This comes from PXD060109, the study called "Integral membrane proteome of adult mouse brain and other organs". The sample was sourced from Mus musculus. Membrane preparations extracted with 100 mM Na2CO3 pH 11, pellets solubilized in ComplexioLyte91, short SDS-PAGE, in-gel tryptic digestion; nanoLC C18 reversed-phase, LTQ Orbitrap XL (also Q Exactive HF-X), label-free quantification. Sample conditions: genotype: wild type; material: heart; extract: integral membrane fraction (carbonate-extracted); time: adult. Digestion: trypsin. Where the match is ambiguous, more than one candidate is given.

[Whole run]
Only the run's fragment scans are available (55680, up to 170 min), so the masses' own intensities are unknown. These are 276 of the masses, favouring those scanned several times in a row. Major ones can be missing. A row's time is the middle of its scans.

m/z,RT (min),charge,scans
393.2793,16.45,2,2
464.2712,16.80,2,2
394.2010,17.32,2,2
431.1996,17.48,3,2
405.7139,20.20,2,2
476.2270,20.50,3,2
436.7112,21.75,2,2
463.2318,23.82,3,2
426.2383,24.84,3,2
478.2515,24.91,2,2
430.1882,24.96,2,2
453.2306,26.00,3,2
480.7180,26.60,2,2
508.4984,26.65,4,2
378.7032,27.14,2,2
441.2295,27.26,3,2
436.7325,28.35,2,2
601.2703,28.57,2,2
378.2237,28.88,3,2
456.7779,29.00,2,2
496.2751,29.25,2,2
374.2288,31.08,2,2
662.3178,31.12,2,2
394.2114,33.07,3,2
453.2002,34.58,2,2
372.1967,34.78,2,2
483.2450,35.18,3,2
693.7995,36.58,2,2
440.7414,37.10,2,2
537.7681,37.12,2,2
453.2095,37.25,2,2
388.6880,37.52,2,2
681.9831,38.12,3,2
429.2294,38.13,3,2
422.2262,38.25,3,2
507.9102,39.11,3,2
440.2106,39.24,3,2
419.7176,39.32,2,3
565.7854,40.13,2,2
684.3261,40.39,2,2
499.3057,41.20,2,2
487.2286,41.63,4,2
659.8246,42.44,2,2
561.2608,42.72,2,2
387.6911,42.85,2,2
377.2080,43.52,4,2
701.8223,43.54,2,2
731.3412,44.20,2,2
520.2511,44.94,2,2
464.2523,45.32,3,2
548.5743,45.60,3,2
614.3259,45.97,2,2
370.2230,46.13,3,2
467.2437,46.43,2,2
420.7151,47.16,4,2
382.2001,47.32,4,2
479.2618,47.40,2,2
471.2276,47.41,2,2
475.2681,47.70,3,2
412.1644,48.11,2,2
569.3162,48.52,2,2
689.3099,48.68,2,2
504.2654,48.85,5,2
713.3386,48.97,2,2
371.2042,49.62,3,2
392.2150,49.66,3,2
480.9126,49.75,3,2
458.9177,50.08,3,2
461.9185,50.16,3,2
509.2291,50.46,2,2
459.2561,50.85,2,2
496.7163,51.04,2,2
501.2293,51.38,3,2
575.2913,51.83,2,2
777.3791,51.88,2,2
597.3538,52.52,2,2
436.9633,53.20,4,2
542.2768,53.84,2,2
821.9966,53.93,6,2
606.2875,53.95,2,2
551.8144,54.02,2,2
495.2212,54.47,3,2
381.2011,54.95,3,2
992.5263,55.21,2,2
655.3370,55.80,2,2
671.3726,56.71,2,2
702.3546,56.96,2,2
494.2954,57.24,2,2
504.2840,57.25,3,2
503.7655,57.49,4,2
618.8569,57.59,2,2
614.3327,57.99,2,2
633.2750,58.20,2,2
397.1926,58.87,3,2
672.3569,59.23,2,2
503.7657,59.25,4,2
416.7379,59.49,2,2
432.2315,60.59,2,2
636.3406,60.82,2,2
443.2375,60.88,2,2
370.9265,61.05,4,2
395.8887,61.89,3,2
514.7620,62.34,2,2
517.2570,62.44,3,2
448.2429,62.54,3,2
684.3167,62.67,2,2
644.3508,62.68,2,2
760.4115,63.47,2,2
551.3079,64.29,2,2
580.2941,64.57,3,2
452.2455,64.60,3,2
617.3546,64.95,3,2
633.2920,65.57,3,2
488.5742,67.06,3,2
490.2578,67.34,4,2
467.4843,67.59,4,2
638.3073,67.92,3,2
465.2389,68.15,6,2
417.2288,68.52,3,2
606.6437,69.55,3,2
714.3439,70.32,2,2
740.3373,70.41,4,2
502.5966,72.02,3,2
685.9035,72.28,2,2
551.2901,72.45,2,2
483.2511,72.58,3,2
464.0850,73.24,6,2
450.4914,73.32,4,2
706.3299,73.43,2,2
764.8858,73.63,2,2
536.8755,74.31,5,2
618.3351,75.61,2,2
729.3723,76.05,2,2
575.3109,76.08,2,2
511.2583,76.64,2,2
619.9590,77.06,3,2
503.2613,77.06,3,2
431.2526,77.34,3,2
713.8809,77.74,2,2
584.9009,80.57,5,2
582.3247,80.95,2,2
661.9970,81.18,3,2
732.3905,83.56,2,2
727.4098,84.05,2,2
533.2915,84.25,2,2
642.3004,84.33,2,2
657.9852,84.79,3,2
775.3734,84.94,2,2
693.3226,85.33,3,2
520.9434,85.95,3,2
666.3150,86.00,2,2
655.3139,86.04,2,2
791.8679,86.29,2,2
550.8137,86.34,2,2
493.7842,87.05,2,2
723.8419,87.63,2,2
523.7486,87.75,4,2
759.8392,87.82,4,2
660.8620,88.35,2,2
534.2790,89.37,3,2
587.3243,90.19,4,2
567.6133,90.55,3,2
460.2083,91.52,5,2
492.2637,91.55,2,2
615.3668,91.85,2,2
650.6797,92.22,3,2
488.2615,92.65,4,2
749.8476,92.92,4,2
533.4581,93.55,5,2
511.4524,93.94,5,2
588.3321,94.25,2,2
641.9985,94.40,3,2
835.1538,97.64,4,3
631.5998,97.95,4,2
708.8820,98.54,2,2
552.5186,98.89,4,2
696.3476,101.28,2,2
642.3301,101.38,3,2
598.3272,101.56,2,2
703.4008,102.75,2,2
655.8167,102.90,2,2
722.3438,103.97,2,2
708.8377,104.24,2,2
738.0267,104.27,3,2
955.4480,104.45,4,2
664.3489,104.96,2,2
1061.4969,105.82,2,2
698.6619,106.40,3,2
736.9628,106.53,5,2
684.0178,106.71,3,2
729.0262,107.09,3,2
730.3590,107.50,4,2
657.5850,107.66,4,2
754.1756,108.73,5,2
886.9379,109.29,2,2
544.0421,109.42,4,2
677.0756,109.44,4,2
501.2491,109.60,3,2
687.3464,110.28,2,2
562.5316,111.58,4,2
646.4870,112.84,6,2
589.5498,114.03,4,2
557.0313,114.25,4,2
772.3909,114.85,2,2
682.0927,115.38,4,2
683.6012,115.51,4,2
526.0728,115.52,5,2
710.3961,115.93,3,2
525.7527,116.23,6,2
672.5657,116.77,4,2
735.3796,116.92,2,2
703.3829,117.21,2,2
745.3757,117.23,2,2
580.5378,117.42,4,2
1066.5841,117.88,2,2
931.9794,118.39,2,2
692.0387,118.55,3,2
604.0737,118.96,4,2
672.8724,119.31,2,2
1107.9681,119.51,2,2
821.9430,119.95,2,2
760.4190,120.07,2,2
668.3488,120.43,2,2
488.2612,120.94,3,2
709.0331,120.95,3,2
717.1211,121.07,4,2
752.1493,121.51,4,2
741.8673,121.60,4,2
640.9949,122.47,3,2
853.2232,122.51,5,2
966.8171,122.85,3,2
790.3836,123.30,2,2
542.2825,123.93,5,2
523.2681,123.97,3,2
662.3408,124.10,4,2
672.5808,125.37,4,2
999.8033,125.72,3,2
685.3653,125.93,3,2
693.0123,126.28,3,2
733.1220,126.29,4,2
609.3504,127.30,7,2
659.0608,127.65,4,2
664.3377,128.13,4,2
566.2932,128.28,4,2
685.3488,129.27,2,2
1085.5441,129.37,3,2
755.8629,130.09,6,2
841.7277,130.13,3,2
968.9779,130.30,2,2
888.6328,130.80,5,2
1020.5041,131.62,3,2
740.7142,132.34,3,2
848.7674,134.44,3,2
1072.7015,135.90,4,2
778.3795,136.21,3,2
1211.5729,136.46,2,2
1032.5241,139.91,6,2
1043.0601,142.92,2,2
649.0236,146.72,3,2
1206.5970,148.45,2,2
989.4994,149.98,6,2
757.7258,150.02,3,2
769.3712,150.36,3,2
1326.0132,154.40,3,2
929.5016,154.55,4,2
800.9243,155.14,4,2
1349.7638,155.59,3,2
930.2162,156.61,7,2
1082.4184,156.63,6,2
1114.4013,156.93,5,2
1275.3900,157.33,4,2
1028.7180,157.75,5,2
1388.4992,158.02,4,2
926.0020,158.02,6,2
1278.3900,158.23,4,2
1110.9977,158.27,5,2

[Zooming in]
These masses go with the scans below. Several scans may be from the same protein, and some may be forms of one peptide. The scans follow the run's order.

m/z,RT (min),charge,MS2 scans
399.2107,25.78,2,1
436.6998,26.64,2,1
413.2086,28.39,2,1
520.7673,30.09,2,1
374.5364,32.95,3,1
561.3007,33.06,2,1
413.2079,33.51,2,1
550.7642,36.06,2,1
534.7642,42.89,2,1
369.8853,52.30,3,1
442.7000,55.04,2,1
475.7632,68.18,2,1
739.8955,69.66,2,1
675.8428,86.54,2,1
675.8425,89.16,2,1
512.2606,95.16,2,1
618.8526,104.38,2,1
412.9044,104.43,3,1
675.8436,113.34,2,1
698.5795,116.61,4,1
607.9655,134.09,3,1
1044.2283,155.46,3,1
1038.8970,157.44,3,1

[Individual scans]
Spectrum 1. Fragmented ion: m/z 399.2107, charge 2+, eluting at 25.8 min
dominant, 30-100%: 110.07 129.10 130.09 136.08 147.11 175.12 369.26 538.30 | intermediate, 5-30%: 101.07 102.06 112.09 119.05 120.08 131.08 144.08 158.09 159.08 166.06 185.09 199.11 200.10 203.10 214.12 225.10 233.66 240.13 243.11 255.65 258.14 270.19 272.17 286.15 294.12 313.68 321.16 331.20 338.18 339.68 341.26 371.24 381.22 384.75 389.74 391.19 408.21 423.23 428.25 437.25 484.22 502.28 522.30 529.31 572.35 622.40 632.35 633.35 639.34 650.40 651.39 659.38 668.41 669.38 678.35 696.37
Labelled peaks: 175.12 -> y1 +R, 338.18 -> y2 +Y, 437.25 -> y3 +V, 538.30 -> y4 +T, 639.34 -> y5 +T, 696.37 -> y6 +G, 159.08 -> b2 +TG, 158.09 -> y1-17, 321.16 -> y2-17, 678.35 -> y6-18, 339.68 -> y6-18^2, 131.08 -> a2, 112.09 -> Imm-R-17, 136.08 -> Imm-Y
Candidate: TGTTVYR
Posterior probability: 99%
Alternative assignments: none found

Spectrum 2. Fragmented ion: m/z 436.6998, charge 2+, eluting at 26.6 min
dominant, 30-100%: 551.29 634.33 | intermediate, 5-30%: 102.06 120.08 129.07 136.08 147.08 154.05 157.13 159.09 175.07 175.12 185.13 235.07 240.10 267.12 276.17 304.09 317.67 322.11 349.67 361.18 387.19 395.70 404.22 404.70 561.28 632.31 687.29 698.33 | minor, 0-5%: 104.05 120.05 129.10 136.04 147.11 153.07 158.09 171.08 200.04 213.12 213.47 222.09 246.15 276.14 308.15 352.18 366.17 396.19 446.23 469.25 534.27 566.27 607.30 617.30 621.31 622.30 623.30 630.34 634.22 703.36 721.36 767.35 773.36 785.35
Labelled peaks: 175.12 -> y1 +R, 276.17 -> y2 +T, 404.22 -> y3 +Q, 551.29 -> y4 +F, 698.33 -> y5 +M(+15.99), 349.67 -> y5^2, 785.35 -> y6 +S, 175.07 -> b2 +SS, 322.11 -> b3 +M(+15.99), 158.09 -> y1-17, 387.19 -> y3-17, 534.27 -> y4-17, 634.33 -> y5-64, 317.67 -> y5-64^2, 721.36 -> y6-64, 767.35 -> y6-18, 304.09 -> b3-18, 147.08 -> a2, 404.70 -> prec-64^2, 235.07 -> internal-SM(+15.99), 276.14 -> internal-FQ, 104.05 -> Imm-M, 120.08 -> Imm-F
Candidate: SSM(+15.99)FQTR
Posterior probability: 99%
Alternative assignments: none found

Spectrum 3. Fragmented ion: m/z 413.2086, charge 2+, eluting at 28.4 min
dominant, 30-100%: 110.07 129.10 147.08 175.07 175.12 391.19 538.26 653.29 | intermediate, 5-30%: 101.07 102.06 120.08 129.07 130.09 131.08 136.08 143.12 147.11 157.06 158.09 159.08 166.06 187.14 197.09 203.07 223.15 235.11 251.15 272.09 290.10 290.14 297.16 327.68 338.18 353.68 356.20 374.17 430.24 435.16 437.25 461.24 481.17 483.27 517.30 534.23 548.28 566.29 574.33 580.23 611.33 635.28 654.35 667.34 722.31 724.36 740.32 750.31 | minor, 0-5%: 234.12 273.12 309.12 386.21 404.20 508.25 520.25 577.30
Compared with scan 1, the neutral mass is about 28.00 Da heavier. The peaks in common include scan 1's b2, y1, y2 and y3. Moved by the same mass: that scan's y4 to 566.29, y5 to 667.34, y6 to 724.36.
Labelled peaks: 175.12 -> y1 +R, 338.18 -> y2 +Y, 437.25 -> y3 +V, 566.29 -> y4 +T(+27.99), 667.34 -> y5 +T, 724.36 -> y6 +G, 159.08 -> b2 +TG, 158.09 -> y1-17, 548.28 -> y4-18, 353.68 -> y6-18^2, 131.08 -> a2, 404.20 -> prec-18^2, 136.08 -> Imm-Y
Candidate: TGTT(+27.99)VYR
Posterior probability: 85%
Alternative assignments: something else - 15%

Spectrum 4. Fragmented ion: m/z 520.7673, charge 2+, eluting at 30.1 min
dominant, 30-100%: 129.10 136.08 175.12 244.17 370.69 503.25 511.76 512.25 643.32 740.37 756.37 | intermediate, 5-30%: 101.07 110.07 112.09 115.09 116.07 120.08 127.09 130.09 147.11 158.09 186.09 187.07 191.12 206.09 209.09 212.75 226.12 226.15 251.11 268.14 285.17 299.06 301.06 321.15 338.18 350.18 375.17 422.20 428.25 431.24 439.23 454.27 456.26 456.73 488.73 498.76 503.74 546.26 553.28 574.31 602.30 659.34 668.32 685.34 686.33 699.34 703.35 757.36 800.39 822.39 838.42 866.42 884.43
Labelled peaks: 175.12 -> y1 +R, 338.18 -> y2 +Y, 439.23 -> y3 +T, 699.34 -> y5 +PY, 350.18 -> y5^2, 756.37 -> y6 +G, 456.73 -> y7^2 +R, 285.17 -> b2 +QR, 602.30 -> b5 +GPY, 703.35 -> b6 +T, 866.42 -> b7 +Y, 158.09 -> y1-17, 321.15 -> y2-17, 422.20 -> y3-17, 268.14 -> b2-17, 685.34 -> b6-18, 686.33 -> b6-17, 101.07 -> a1, 574.31 -> a5, 838.42 -> a7, 511.76 -> prec-18^2, 512.25 -> prec-17^2, 112.09 -> Imm-R-17, 136.08 -> Imm-Y
Candidate: QRGPYTYR
Posterior probability: 99%
Alternative assignments: none found

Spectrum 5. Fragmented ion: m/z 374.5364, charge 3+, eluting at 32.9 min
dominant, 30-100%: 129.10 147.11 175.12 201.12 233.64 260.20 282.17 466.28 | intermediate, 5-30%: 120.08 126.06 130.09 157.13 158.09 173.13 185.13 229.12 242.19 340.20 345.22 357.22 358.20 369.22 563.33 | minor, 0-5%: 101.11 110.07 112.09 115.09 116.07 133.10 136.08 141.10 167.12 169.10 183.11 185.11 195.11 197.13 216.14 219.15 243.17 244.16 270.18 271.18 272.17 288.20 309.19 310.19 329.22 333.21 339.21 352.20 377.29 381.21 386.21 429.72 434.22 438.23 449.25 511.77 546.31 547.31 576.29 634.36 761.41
Labelled peaks: 147.11 -> y1 +K, 576.29 -> y5, 761.41 -> y7 +GK, 381.21 -> y7^2, 438.23 -> y8^2 +N, 511.77 -> y9^2 +F, 546.31 -> b5, 129.10 -> y1-18, 130.09 -> y1-17, 216.14 -> y2-18, 329.22 -> y3-18, 429.72 -> y8-17^2, 219.15 -> a2, 101.11 -> Imm-K, 120.08 -> Imm-F
Candidate: VFNGKDNISK
Posterior probability: 98%
Alternative assignments: none found

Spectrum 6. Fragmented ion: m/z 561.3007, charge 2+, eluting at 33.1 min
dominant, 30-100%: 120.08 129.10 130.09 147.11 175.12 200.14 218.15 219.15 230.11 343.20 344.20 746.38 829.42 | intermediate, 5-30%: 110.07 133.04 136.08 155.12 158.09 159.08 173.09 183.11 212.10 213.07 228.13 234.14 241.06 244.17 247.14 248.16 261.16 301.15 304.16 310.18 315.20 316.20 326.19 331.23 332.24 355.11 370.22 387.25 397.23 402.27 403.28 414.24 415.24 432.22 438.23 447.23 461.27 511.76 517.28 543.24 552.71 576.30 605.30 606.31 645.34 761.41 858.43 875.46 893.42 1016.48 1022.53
Same neutral mass as scan 5, in a different charge state and at about the same time. The peaks in common include scan 5's y1, y5, y7, y8^2 and y9^2.
Labelled peaks: 147.11 -> y1 +K, 234.14 -> y2 +S, 461.27 -> y4 +NI, 576.30 -> y5 +D, 761.41 -> y7 +GK, 875.46 -> y8 +N, 438.23 -> y8^2, 1022.53 -> y9 +F, 511.76 -> y9^2, 247.14 -> b2 +VF, 129.10 -> y1-18, 130.09 -> y1-17, 858.43 -> y8-17, 219.15 -> a2, 301.15 -> internal-GKD, 447.23 -> internal-FNGK, 120.08 -> Imm-F
Candidate: VFNGKDNISK
Posterior probability: 99%
Alternative assignments: none found

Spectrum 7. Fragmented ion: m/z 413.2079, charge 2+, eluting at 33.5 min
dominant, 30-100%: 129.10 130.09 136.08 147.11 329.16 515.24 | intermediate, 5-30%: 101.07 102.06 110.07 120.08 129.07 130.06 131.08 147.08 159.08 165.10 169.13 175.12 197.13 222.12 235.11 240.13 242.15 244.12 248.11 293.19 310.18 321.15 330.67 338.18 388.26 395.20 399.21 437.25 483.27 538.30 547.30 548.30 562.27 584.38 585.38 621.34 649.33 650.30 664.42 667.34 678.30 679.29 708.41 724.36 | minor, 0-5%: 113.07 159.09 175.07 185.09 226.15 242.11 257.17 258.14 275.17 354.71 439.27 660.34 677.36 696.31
Same precursor as scan 3, but 5 min later. A modification may sit on another residue here, which would move the fragments between the two sites. Recurring here: scan 3's b2, y1, y2, y3, y5 and y6.
Labelled peaks: 175.12 -> y1 +R, 338.18 -> y2 +Y, 437.25 -> y3 +V, 538.30 -> y4 +T, 667.34 -> y5 +T(+27.99), 724.36 -> y6 +G, 159.08 -> b2 +TG, 321.15 -> y2-17, 649.33 -> y5-18, 131.08 -> a2, 136.08 -> Imm-Y
Candidate: TGT(+27.99)TVYR
Posterior probability: 90%
Alternative assignments: none found

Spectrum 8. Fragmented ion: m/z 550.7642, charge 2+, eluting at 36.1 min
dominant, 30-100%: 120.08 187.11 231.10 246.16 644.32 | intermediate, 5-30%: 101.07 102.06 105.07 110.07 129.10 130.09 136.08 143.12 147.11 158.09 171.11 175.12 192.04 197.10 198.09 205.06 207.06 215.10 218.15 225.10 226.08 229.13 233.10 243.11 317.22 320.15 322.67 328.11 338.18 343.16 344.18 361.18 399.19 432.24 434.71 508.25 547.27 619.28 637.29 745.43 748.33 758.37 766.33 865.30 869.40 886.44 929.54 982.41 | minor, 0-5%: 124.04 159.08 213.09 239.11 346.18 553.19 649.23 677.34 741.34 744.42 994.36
Labelled peaks: 147.11 -> y1 +K, 218.15 -> y2 +A, 317.22 -> y3 +V, 432.24 -> y4 +D, 547.27 -> y5 +D, 644.32 -> y6 +P, 322.67 -> y6^2, 758.37 -> y7 +N, 886.44 -> y8 +Q, 215.10 -> b2 +DV, 343.16 -> b3 +Q, 129.10 -> y1-18, 130.09 -> y1-17, 741.34 -> y7-17, 869.40 -> y8-17, 434.71 -> y8-18^2, 187.11 -> a2, 328.11 -> internal-PDD, 101.07 -> Imm-Q
Candidate: DVQNPDDVAK
Posterior probability: 99%
Alternative assignments: none found

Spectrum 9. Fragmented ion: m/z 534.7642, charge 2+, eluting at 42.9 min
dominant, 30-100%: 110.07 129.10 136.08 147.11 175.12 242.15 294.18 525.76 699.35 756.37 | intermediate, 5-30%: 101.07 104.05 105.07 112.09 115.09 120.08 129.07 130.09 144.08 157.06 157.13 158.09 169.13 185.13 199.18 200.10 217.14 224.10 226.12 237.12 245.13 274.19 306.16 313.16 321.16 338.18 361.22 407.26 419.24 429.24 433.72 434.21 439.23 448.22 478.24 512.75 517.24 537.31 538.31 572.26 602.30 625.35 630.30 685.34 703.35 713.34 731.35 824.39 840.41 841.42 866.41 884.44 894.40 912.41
Compared with scan 4, the neutral mass is about 27.99 Da heavier. Shared peaks include scan 4's y1, y2, y3, y5 and y6. Shifted by that mass: that scan's b2 to 313.16, b5 to 630.30, b6 to 731.35, b7 to 894.40.
Labelled peaks: 175.12 -> y1 +R, 338.18 -> y2 +Y, 439.23 -> y3 +T, 602.30 -> y4 +Y, 699.35 -> y5 +P, 756.37 -> y6 +G, 157.06 -> b1 +(+27.99)-Q, 313.16 -> b2 +R, 630.30 -> b5 +GPY, 731.35 -> b6 +T, 894.40 -> b7 +Y, 158.09 -> y1-17, 321.16 -> y2-17, 448.22 -> y7-17^2, 713.34 -> b6-18, 129.07 -> a1, 703.35 -> a6, 866.41 -> a7, 525.76 -> prec-18^2, 101.07 -> Imm-Q, 112.09 -> Imm-R-17, 136.08 -> Imm-Y
Candidate: (+27.99)-QRGPYTYR
Posterior probability: 85%
Alternative assignments: something else - 15%

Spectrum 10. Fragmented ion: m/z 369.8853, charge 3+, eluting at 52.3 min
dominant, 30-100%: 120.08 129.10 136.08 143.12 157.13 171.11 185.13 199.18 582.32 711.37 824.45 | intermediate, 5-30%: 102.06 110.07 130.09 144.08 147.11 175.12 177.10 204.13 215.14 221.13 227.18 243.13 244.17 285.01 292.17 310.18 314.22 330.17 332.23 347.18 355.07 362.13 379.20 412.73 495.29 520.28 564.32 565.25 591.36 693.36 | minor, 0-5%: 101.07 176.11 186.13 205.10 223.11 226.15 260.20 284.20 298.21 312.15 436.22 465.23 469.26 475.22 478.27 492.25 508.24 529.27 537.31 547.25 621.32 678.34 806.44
Labelled peaks: 147.11 -> y1 +K, 204.13 -> y2 +G, 332.23 -> y3 +K, 495.29 -> y4 +Y, 582.32 -> y5 +S, 711.37 -> y6 +E, 824.45 -> y7 +I, 412.73 -> y7^2, 171.11 -> b2 +VA, 284.20 -> b3 +I, 129.10 -> y1-18, 130.09 -> y1-17, 314.22 -> y3-18, 478.27 -> y4-17, 564.32 -> y5-18, 693.36 -> y6-18, 347.18 -> y6-18^2, 806.44 -> y7-18, 143.12 -> a2, 157.13 -> internal-AI-28, 185.13 -> internal-AI, 199.18 -> internal-II-28, 215.14 -> internal-IE-28, 227.18 -> internal-II, 243.13 -> internal-IE, 292.17 -> internal-YK, 298.21 -> internal-AII, 312.15 -> internal-IES-18, 330.17 -> internal-IES, 379.20 -> internal-SYK, 436.22 -> internal-SYKG, 508.24 -> internal-ESYK, 102.06 -> Imm-E, 136.08 -> Imm-Y
Candidate: VAIIESYKGK
Posterior probability: 99%
Alternative assignments: none found

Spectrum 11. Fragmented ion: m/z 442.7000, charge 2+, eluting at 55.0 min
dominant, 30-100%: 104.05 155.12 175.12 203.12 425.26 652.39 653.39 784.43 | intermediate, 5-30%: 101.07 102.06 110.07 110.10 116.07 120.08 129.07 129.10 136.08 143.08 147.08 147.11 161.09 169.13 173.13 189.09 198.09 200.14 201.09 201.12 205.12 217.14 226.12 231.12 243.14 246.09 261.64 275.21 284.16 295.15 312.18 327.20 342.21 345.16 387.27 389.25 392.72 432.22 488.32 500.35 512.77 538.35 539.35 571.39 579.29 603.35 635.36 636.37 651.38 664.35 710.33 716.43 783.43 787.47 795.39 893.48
Labelled peaks: 175.12 -> y1 +R, 432.22 -> y3 +QT(+27.99), 579.29 -> y4 +F, 710.33 -> y5 +M, 147.08 -> a2, 101.07 -> Imm-Q, 104.05 -> Imm-M, 120.08 -> Imm-F
Candidate: SSMFQT(+27.99)R
Posterior probability: 65%
Alternative assignments: something else - 35%

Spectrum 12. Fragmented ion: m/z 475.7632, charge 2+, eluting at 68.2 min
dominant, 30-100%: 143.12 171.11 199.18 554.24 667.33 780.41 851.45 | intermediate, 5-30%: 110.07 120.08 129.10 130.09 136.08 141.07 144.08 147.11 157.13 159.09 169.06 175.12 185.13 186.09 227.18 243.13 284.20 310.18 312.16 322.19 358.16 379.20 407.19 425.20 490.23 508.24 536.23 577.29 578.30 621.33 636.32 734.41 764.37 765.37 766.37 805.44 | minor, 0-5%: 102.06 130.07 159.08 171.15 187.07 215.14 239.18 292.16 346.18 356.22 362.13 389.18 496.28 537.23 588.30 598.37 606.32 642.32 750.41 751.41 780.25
Compared with scan 10, the neutral mass is about 157.12 Da lighter. Recurring here: that scan's b2, b3 and y1. Shifted by that mass: scan 10's y6 to 554.24 (y4 here), y7 to 667.33 (y5 here).
Labelled peaks: 147.11 -> y1 +K, 310.18 -> y2 +Y, 554.24 -> y4 +ES(+27.99), 667.33 -> y5 +I, 780.41 -> y6 +I, 851.45 -> y7 +A, 171.11 -> b2 +VA, 284.20 -> b3 +I, 129.10 -> y1-18, 130.09 -> y1-17, 292.16 -> y2-18, 407.19 -> y3-18, 536.23 -> y4-18, 143.12 -> a2, 157.13 -> internal-AI-28, 185.13 -> internal-AI, 199.18 -> internal-II-28, 215.14 -> internal-IE-28, 227.18 -> internal-II, 243.13 -> internal-IE, 356.22 -> internal-IIE, 358.16 -> internal-IES(+27.99), 102.06 -> Imm-E, 136.08 -> Imm-Y
Candidate: VAIIES(+27.99)YK
Posterior probability: 90%
Alternative assignments: none found

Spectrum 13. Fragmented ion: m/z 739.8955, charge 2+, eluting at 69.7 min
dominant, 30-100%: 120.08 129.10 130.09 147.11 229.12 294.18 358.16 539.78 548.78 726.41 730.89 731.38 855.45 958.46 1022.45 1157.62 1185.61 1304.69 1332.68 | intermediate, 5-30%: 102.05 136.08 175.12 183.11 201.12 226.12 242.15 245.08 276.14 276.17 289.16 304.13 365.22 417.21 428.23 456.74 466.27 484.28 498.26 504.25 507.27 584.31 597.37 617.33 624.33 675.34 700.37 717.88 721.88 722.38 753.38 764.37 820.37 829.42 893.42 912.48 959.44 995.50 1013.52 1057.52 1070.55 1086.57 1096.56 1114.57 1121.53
Labelled peaks: 147.11 -> y1 +K, 294.18 -> y2 +F, 365.22 -> y3 +A, 466.27 -> y4 +T, 624.33 -> y6 +GT, 753.38 -> y7 +E, 995.50 -> y9 +LE, 484.28 -> b4, 597.37 -> b5 +L, 726.41 -> b6 +E, 855.45 -> b7 +E, 428.23 -> b7^2, 912.48 -> b8 +G, 456.74 -> b8^2, 1013.52 -> b9 +T, 507.27 -> b9^2, 1114.57 -> b10 +T, 1185.61 -> b11 +A, 1332.68 -> b12 +F, 129.10 -> y1-18, 130.09 -> y1-17, 276.17 -> y2-18, 1096.56 -> b10-18, 548.78 -> b10-18^2, 584.31 -> b11-18^2, 1086.57 -> a10, 1157.62 -> a11, 1304.69 -> a12, 730.89 -> prec-18^2, 731.38 -> prec-17^2, 201.12 -> internal-EV-28, 229.12 -> internal-EV, 102.05 -> Imm-E, 120.08 -> Imm-F
Candidate: REVVLEEGTTAFK
Posterior probability: 99%
Alternative assignments: none found

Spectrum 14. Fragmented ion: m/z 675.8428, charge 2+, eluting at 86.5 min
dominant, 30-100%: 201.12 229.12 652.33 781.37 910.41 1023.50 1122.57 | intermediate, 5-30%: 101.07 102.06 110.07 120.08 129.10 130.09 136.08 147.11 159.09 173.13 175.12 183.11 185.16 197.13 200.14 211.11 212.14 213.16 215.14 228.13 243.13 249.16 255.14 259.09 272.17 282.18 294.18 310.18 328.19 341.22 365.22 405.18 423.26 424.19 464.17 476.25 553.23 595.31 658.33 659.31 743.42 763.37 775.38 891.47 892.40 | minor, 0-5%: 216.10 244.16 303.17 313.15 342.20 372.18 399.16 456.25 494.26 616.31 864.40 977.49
Relative to scan 13, this peptide measures about 128.11 Da lighter. The peaks in common include that scan's y1, y2 and y3.
Labelled peaks: 147.11 -> y1 +K, 294.18 -> y2 +F, 365.22 -> y3 +A, 494.26 -> y4 +T(+27.99), 595.31 -> y5 +T, 652.33 -> y6 +G, 781.37 -> y7 +E, 910.41 -> y8 +E, 1023.50 -> y9 +L, 1122.57 -> y10 +V, 229.12 -> b2 +EV, 328.19 -> b3 +V, 129.10 -> y1-18, 130.09 -> y1-17, 476.25 -> y4-18, 763.37 -> y7-18, 892.40 -> y8-18, 211.11 -> b2-18, 310.18 -> b3-18, 423.26 -> b4-18, 102.06 -> a1, 201.12 -> a2, 185.16 -> internal-VL-28, 213.16 -> internal-VL, 215.14 -> internal-LE-28, 243.13 -> internal-LE, 259.09 -> internal-EE, 342.20 -> internal-VLE, 372.18 -> internal-LEE, 120.08 -> Imm-F
Candidate: EVVLEEGTT(+27.99)AFK
Posterior probability: 85%
Alternative assignments: something else - 15%

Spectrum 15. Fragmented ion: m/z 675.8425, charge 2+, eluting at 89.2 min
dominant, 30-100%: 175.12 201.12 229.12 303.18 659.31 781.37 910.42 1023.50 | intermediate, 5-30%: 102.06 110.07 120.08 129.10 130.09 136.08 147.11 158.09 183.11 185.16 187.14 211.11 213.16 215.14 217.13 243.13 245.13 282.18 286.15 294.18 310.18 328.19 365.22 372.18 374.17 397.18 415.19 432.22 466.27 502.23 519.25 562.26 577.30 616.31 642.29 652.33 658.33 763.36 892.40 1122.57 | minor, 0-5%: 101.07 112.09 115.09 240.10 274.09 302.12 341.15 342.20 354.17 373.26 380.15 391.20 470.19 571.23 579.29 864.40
Same precursor as scan 14, but 3 min later. A modification may sit on another residue here, which would move the fragments between the two sites. Recurring here: scan 14's y1, y2, y3, y6, y7, y8, y9 and y10.
Labelled peaks: 147.11 -> y1 +K, 294.18 -> y2 +F, 365.22 -> y3 +A, 466.27 -> y4 +T, 652.33 -> y6 +GT(+27.99), 781.37 -> y7 +E, 910.42 -> y8 +E, 1023.50 -> y9 +L, 1122.57 -> y10 +V, 229.12 -> b2 +EV, 328.19 -> b3 +V, 129.10 -> y1-18, 130.09 -> y1-17, 577.30 -> y5-18, 763.36 -> y7-18, 892.40 -> y8-18, 211.11 -> b2-18, 310.18 -> b3-18, 102.06 -> a1, 201.12 -> a2, 185.16 -> internal-VL-28, 213.16 -> internal-VL, 215.14 -> internal-LE-28, 243.13 -> internal-LE, 342.20 -> internal-VLE, 372.18 -> internal-LEE, 120.08 -> Imm-F
Candidate: EVVLEEGT(+27.99)TAFK
Posterior probability: 85%
Alternative assignments: something else - 15%

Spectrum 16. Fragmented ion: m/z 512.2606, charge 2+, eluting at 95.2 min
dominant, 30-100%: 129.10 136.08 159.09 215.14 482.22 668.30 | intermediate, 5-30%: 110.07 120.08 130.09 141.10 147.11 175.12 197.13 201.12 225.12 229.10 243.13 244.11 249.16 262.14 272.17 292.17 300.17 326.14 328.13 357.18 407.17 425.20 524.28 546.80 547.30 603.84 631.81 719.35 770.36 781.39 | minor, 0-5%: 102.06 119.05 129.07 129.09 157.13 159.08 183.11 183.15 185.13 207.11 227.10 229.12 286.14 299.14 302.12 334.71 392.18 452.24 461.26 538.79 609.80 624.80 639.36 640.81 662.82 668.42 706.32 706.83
Labelled peaks: 262.14 -> y2 +KD, 425.20 -> y3 +Y, 482.22 -> y4 +G, 668.30 -> y5 +W, 781.39 -> y6 +L, 243.13 -> b2 +EL, 326.14 -> y5-17^2, 225.12 -> b2-18, 524.28 -> b4-18, 102.06 -> a1, 215.14 -> a2, 244.11 -> internal-WG, 272.17 -> internal-LW-28, 292.17 -> internal-YK, 300.17 -> internal-LW, 407.17 -> internal-WGY, 136.08 -> Imm-Y, 159.09 -> Imm-W
Candidate: ELLWGYKD
Posterior probability: 99%
Alternative assignments: none found

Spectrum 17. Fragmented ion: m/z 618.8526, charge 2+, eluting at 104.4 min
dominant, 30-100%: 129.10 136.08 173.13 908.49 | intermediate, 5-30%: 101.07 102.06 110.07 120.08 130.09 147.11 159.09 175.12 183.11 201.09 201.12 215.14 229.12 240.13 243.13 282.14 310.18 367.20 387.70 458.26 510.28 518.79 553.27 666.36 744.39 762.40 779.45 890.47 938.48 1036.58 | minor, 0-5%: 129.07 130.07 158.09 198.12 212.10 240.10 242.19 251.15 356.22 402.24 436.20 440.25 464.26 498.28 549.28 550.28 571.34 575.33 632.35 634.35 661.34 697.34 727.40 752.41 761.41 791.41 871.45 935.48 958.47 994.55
Labelled peaks: 147.11 -> y1 +K, 310.18 -> y2 +Y, 367.20 -> y3 +G, 553.27 -> y4 +W, 666.36 -> y5 +L, 779.45 -> y6 +L, 908.49 -> y7 +E, 1036.58 -> y8 +K, 518.79 -> y8^2, 575.33 -> y9^2 +L, 201.12 -> b2 +SL, 458.26 -> b4 +KE, 571.34 -> b5 +L, 129.10 -> y1-18, 130.09 -> y1-17, 890.47 -> y7-18, 510.28 -> y8-17^2, 183.11 -> b2-18, 440.25 -> b4-18, 173.13 -> a2, 215.14 -> internal-EL-28, 242.19 -> internal-LK, 243.13 -> internal-EL, 356.22 -> internal-ELL, 102.06 -> Imm-E, 136.08 -> Imm-Y, 159.09 -> Imm-W
Candidate: SLKELLWGYK
Posterior probability: 99%
Alternative assignments: none found

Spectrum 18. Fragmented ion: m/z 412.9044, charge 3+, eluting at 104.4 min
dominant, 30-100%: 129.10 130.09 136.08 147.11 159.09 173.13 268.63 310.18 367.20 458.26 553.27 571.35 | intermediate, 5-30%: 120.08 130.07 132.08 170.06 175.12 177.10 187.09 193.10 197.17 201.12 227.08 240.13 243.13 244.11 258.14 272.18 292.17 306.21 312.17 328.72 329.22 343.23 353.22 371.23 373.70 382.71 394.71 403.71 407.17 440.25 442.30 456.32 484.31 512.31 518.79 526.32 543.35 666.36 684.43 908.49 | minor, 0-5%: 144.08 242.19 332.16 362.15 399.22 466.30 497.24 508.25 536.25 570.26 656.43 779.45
Same neutral mass as scan 17, in a different charge state and at about the same time. The peaks in common include scan 17's y1, y2, y3, y4, y5, y6, y7 and y8^2.
Labelled peaks: 147.11 -> y1 +K, 310.18 -> y2 +Y, 367.20 -> y3 +G, 553.27 -> y4 +W, 666.36 -> y5 +L, 779.45 -> y6 +L, 908.49 -> y7 +E, 518.79 -> y8^2 +K, 201.12 -> b2 +SL, 329.22 -> b3 +K, 458.26 -> b4 +E, 571.35 -> b5 +L, 684.43 -> b6 +L, 129.10 -> y1-18, 130.09 -> y1-17, 292.17 -> y2-18, 536.25 -> y4-17, 268.63 -> y4-17^2, 440.25 -> b4-18, 173.13 -> a2, 543.35 -> a5, 656.43 -> a6, 240.13 -> internal-KE-18, 242.19 -> internal-LK, 243.13 -> internal-EL, 244.11 -> internal-WG, 258.14 -> internal-KE, 353.22 -> internal-LKE-18, 371.23 -> internal-LKE, 407.17 -> internal-WGY, 484.31 -> internal-LKEL, 136.08 -> Imm-Y, 159.09 -> Imm-W
Candidate: SLKELLWGYK
Posterior probability: 99%
Alternative assignments: none found

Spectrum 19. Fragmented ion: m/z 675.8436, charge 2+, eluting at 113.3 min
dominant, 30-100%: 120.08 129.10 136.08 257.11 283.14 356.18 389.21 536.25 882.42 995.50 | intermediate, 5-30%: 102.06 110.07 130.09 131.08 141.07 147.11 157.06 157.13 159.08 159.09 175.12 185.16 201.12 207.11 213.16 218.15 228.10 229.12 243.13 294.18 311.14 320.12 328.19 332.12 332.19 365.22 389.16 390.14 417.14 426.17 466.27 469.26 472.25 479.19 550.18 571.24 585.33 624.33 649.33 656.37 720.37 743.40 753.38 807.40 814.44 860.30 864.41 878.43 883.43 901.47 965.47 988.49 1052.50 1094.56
Same precursor as scan 14, but 27 min later. A modification may sit on another residue here, which would move the fragments between the two sites. Shared peaks include that scan's y1, y2 and y3.
Labelled peaks: 147.11 -> y1 +K, 294.18 -> y2 +F, 365.22 -> y3 +A, 466.27 -> y4 +T, 624.33 -> y6 +GT, 753.38 -> y7 +E, 882.42 -> y8 +E, 995.50 -> y9 +L, 257.11 -> b2 +(+27.99)-EV, 356.18 -> b3 +V, 469.26 -> b4 +L, 129.10 -> y1-18, 130.09 -> y1-17, 864.41 -> y8-18, 229.12 -> a2, 328.19 -> a3, 102.06 -> Imm-E, 120.08 -> Imm-F
Candidate: (+27.99)-EVVLEEGTTAFK
Posterior probability: 90%
Alternative assignments: none found

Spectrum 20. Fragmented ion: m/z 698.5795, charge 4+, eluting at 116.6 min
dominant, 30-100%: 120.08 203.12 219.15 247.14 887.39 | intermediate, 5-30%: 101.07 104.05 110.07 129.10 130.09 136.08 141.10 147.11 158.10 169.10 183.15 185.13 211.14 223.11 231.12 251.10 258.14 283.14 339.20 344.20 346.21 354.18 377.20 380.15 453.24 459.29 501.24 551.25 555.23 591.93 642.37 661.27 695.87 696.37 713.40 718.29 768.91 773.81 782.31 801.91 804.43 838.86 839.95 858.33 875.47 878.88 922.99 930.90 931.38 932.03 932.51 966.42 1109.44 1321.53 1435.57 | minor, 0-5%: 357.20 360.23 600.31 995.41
Labelled peaks: 147.11 -> y1 +K, 377.20 -> y3 +TE, 551.25 -> y4 +C(+71.04), 995.41 -> y7 +HC(+57.02)F, 1109.44 -> y8 +N, 555.23 -> y8^2, 1321.53 -> y10 +PD, 661.27 -> y10^2, 1435.57 -> y11 +N, 718.29 -> y11^2, 782.31 -> y12^2 +Q, 838.86 -> y13^2 +L, 887.39 -> y14^2 +P, 591.93 -> y14^3, 930.90 -> y15^2 +S, 966.42 -> y16^2 +A, 247.14 -> b2 +FV, 360.23 -> b3 +L, 642.37 -> b6 +PAN, 713.40 -> b7 +A, 129.10 -> y1-18, 130.09 -> y1-17, 258.14 -> y2-18, 773.81 -> y12-17^2, 878.88 -> y14-17^2, 696.37 -> b7-17, 219.15 -> a2, 141.10 -> internal-PA-28, 169.10 -> internal-PA, 183.15 -> internal-LP-28, 211.14 -> internal-LP, 283.14 -> internal-PAN, 339.20 -> internal-PLQ, 354.18 -> internal-PANA, 453.24 -> internal-PLQN, 501.24 -> internal-PANAF, 101.07 -> Imm-Q, 110.07 -> Imm-H, 120.08 -> Imm-F
Candidate: FVLPANAFASPLQNPDNHC(+57.02)FC(+71.04)TEK
Posterior probability: 90%
Alternative assignments: none found

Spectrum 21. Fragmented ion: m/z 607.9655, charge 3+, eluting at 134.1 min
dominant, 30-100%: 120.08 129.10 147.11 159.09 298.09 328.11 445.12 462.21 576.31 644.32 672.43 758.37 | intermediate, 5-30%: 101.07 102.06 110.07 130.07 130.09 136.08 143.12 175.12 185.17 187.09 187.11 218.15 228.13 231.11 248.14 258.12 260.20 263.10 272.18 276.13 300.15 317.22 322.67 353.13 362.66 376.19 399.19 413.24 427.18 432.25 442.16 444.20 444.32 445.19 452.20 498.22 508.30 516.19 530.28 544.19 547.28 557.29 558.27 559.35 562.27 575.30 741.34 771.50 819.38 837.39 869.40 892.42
Against scan 8, this peptide measures about 721.36 Da heavier. Shared peaks include that scan's y1, y2, y3, y4, y6, y6^2 and y7.
Labelled peaks: 147.11 -> y1 +K, 218.15 -> y2 +A, 317.22 -> y3 +V, 432.25 -> y4 +D, 644.32 -> y6 +PD, 322.67 -> y6^2, 758.37 -> y7 +N, 276.13 -> b2 +QF, 462.21 -> b3 +W, 575.30 -> b4 +I, 837.39 -> b6 +FD, 129.10 -> y1-18, 130.09 -> y1-17, 741.34 -> y7-17, 869.40 -> y8-17, 258.12 -> b2-18, 444.20 -> b3-18, 445.19 -> b3-17, 557.29 -> b4-18, 558.27 -> b4-17, 819.38 -> b6-18, 101.07 -> a1, 248.14 -> a2, 228.13 -> internal-VQ, 263.10 -> internal-FD, 328.11 -> internal-PDD, 376.19 -> internal-IFD, 427.18 -> internal-PDDV, 442.16 -> internal-NPDD, 498.22 -> internal-PDDVA, 562.27 -> internal-WIFD, 120.08 -> Imm-F, 159.09 -> Imm-W
Candidate: QFWIFDVQNPDDVAK
Posterior probability: 99%
Alternative assignments: none found

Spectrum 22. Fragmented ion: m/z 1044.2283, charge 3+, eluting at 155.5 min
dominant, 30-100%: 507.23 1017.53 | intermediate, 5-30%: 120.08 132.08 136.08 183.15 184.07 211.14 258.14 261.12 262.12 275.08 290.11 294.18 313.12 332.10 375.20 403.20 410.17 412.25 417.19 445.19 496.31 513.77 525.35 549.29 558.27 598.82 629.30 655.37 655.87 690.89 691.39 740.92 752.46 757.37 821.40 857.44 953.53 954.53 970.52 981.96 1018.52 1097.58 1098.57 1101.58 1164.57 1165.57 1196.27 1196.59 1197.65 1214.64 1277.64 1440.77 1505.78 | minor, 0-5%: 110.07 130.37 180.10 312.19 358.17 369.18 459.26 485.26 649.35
Labelled peaks: 649.35 -> y5, 821.40 -> y7 +GD, 1017.53 -> y9 +PV, 1164.57 -> y10 +M(+15.99), 1277.64 -> y11 +L, 275.08 -> b2 +NC(+57.02), 332.10 -> b3 +G, 445.19 -> b4 +L, 558.27 -> b5 +I, 629.30 -> b6 +A, 757.37 -> b8 +GA, 1097.58 -> b12, 258.14 -> y2-18, 953.53 -> y9-64, 1440.77 -> y14-64, 417.19 -> a4, 262.12 -> internal-FGG, 369.18 -> internal-PVGD, 375.20 -> internal-AVFG, 120.08 -> Imm-F, 954.53 -> y9-64 13C, 1165.57 -> y10 13C
Candidate: NC(+57.02)GLIAGAVIGAVLAVFGGILM(+15.99)PVGDM(+15.99)LIEK
Posterior probability: 90%
Alternative assignments: none found

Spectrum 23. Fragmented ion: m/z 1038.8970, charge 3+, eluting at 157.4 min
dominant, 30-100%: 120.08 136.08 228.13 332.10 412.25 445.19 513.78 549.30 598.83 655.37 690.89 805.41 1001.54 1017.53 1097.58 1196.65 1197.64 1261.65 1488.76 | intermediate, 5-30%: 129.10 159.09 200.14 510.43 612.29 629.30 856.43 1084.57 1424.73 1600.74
Relative to scan 22, this peptide measures about 15.99 Da lighter. The peaks in common include scan 22's b3, b4, b6 and b12. Shifted by that mass: scan 22's y7 to 805.41, y9 to 1001.54, y11 to 1261.65.
Labelled peaks: 805.41 -> y7, 1001.54 -> y9 +PV, 1261.65 -> y11 +LM(+15.99), 1488.76 -> y14 +GGI, 332.10 -> b3 +NC(+57.02)G, 445.19 -> b4 +L, 629.30 -> b6 +IA, 856.43 -> b9 +GAV, 1097.58 -> b12 +IGA, 1196.65 -> b13 +V, 129.10 -> y1-18, 1084.57 -> y10-64, 612.29 -> b6-17, 228.13 -> internal-GAV, 120.08 -> Imm-F
Candidate: NC(+57.02)GLIAGAVIGAVLAVFGGILM(+15.99)PVGDMLIEK
Posterior probability: 85%
Alternative assignments: something else - 15%

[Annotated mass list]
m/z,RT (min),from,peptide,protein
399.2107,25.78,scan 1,TGTTVYR,Cd36
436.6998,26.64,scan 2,SSM(+15.99)FQTR,Cd36
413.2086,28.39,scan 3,TGTT(+27.99)VYR,Cd36
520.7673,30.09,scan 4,QRGPYTYR,Cd36
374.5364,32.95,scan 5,VFNGKDNISK,Cd36
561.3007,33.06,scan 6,VFNGKDNISK,Cd36
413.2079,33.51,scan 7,TGT(+27.99)TVYR,Cd36
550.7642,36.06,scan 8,DVQNPDDVAK,Cd36
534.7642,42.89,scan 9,(+27.99)-QRGPYTYR,Cd36
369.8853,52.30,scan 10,VAIIESYKGK,Cd36
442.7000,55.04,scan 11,SSMFQT(+27.99)R (uncertain),"Cd36, if the peptide is right"
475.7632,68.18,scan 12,VAIIES(+27.99)YK,Cd36
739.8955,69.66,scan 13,REVVLEEGTTAFK,Cd36
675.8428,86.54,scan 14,EVVLEEGTT(+27.99)AFK,Cd36
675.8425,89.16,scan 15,EVVLEEGT(+27.99)TAFK,Cd36
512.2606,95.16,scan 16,ELLWGYKD,Cd36 (or a close relative)
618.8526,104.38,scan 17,SLKELLWGYK,Cd36
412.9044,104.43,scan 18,SLKELLWGYK,Cd36
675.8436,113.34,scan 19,(+27.99)-EVVLEEGTTAFK,Cd36
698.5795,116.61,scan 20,FVLPANAFASPLQNPDNHC(+57.02)FC(+71.04)TEK,Cd36
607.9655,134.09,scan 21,QFWIFDVQNPDDVAK,Cd36
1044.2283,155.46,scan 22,NC(+57.02)GLIAGAVIGAVLAVFGGILM(+15.99)PVGDM(+15.99)LIEK,Cd36
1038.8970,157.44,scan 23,NC(+57.02)GLIAGAVIGAVLAVFGGILM(+15.99)PVGDMLIEK,Cd36

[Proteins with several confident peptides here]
- Scans 1, 2, 3, 4, 5, 6, 7, 8, 9, 10, 12, 13, 14, 15, 16, 17, 18, 19, 20, 21, 22 and 23: 14 peptides of Platelet glycoprotein 4 (Cd36, Q08857). These scans cover residues 6-36, 40-52, 57-78, 87-94, 167-184, 214-233 and 293-316 of its 472 residues. 1 of the peptides could also come from a close relative. Scan 11 may belong here too.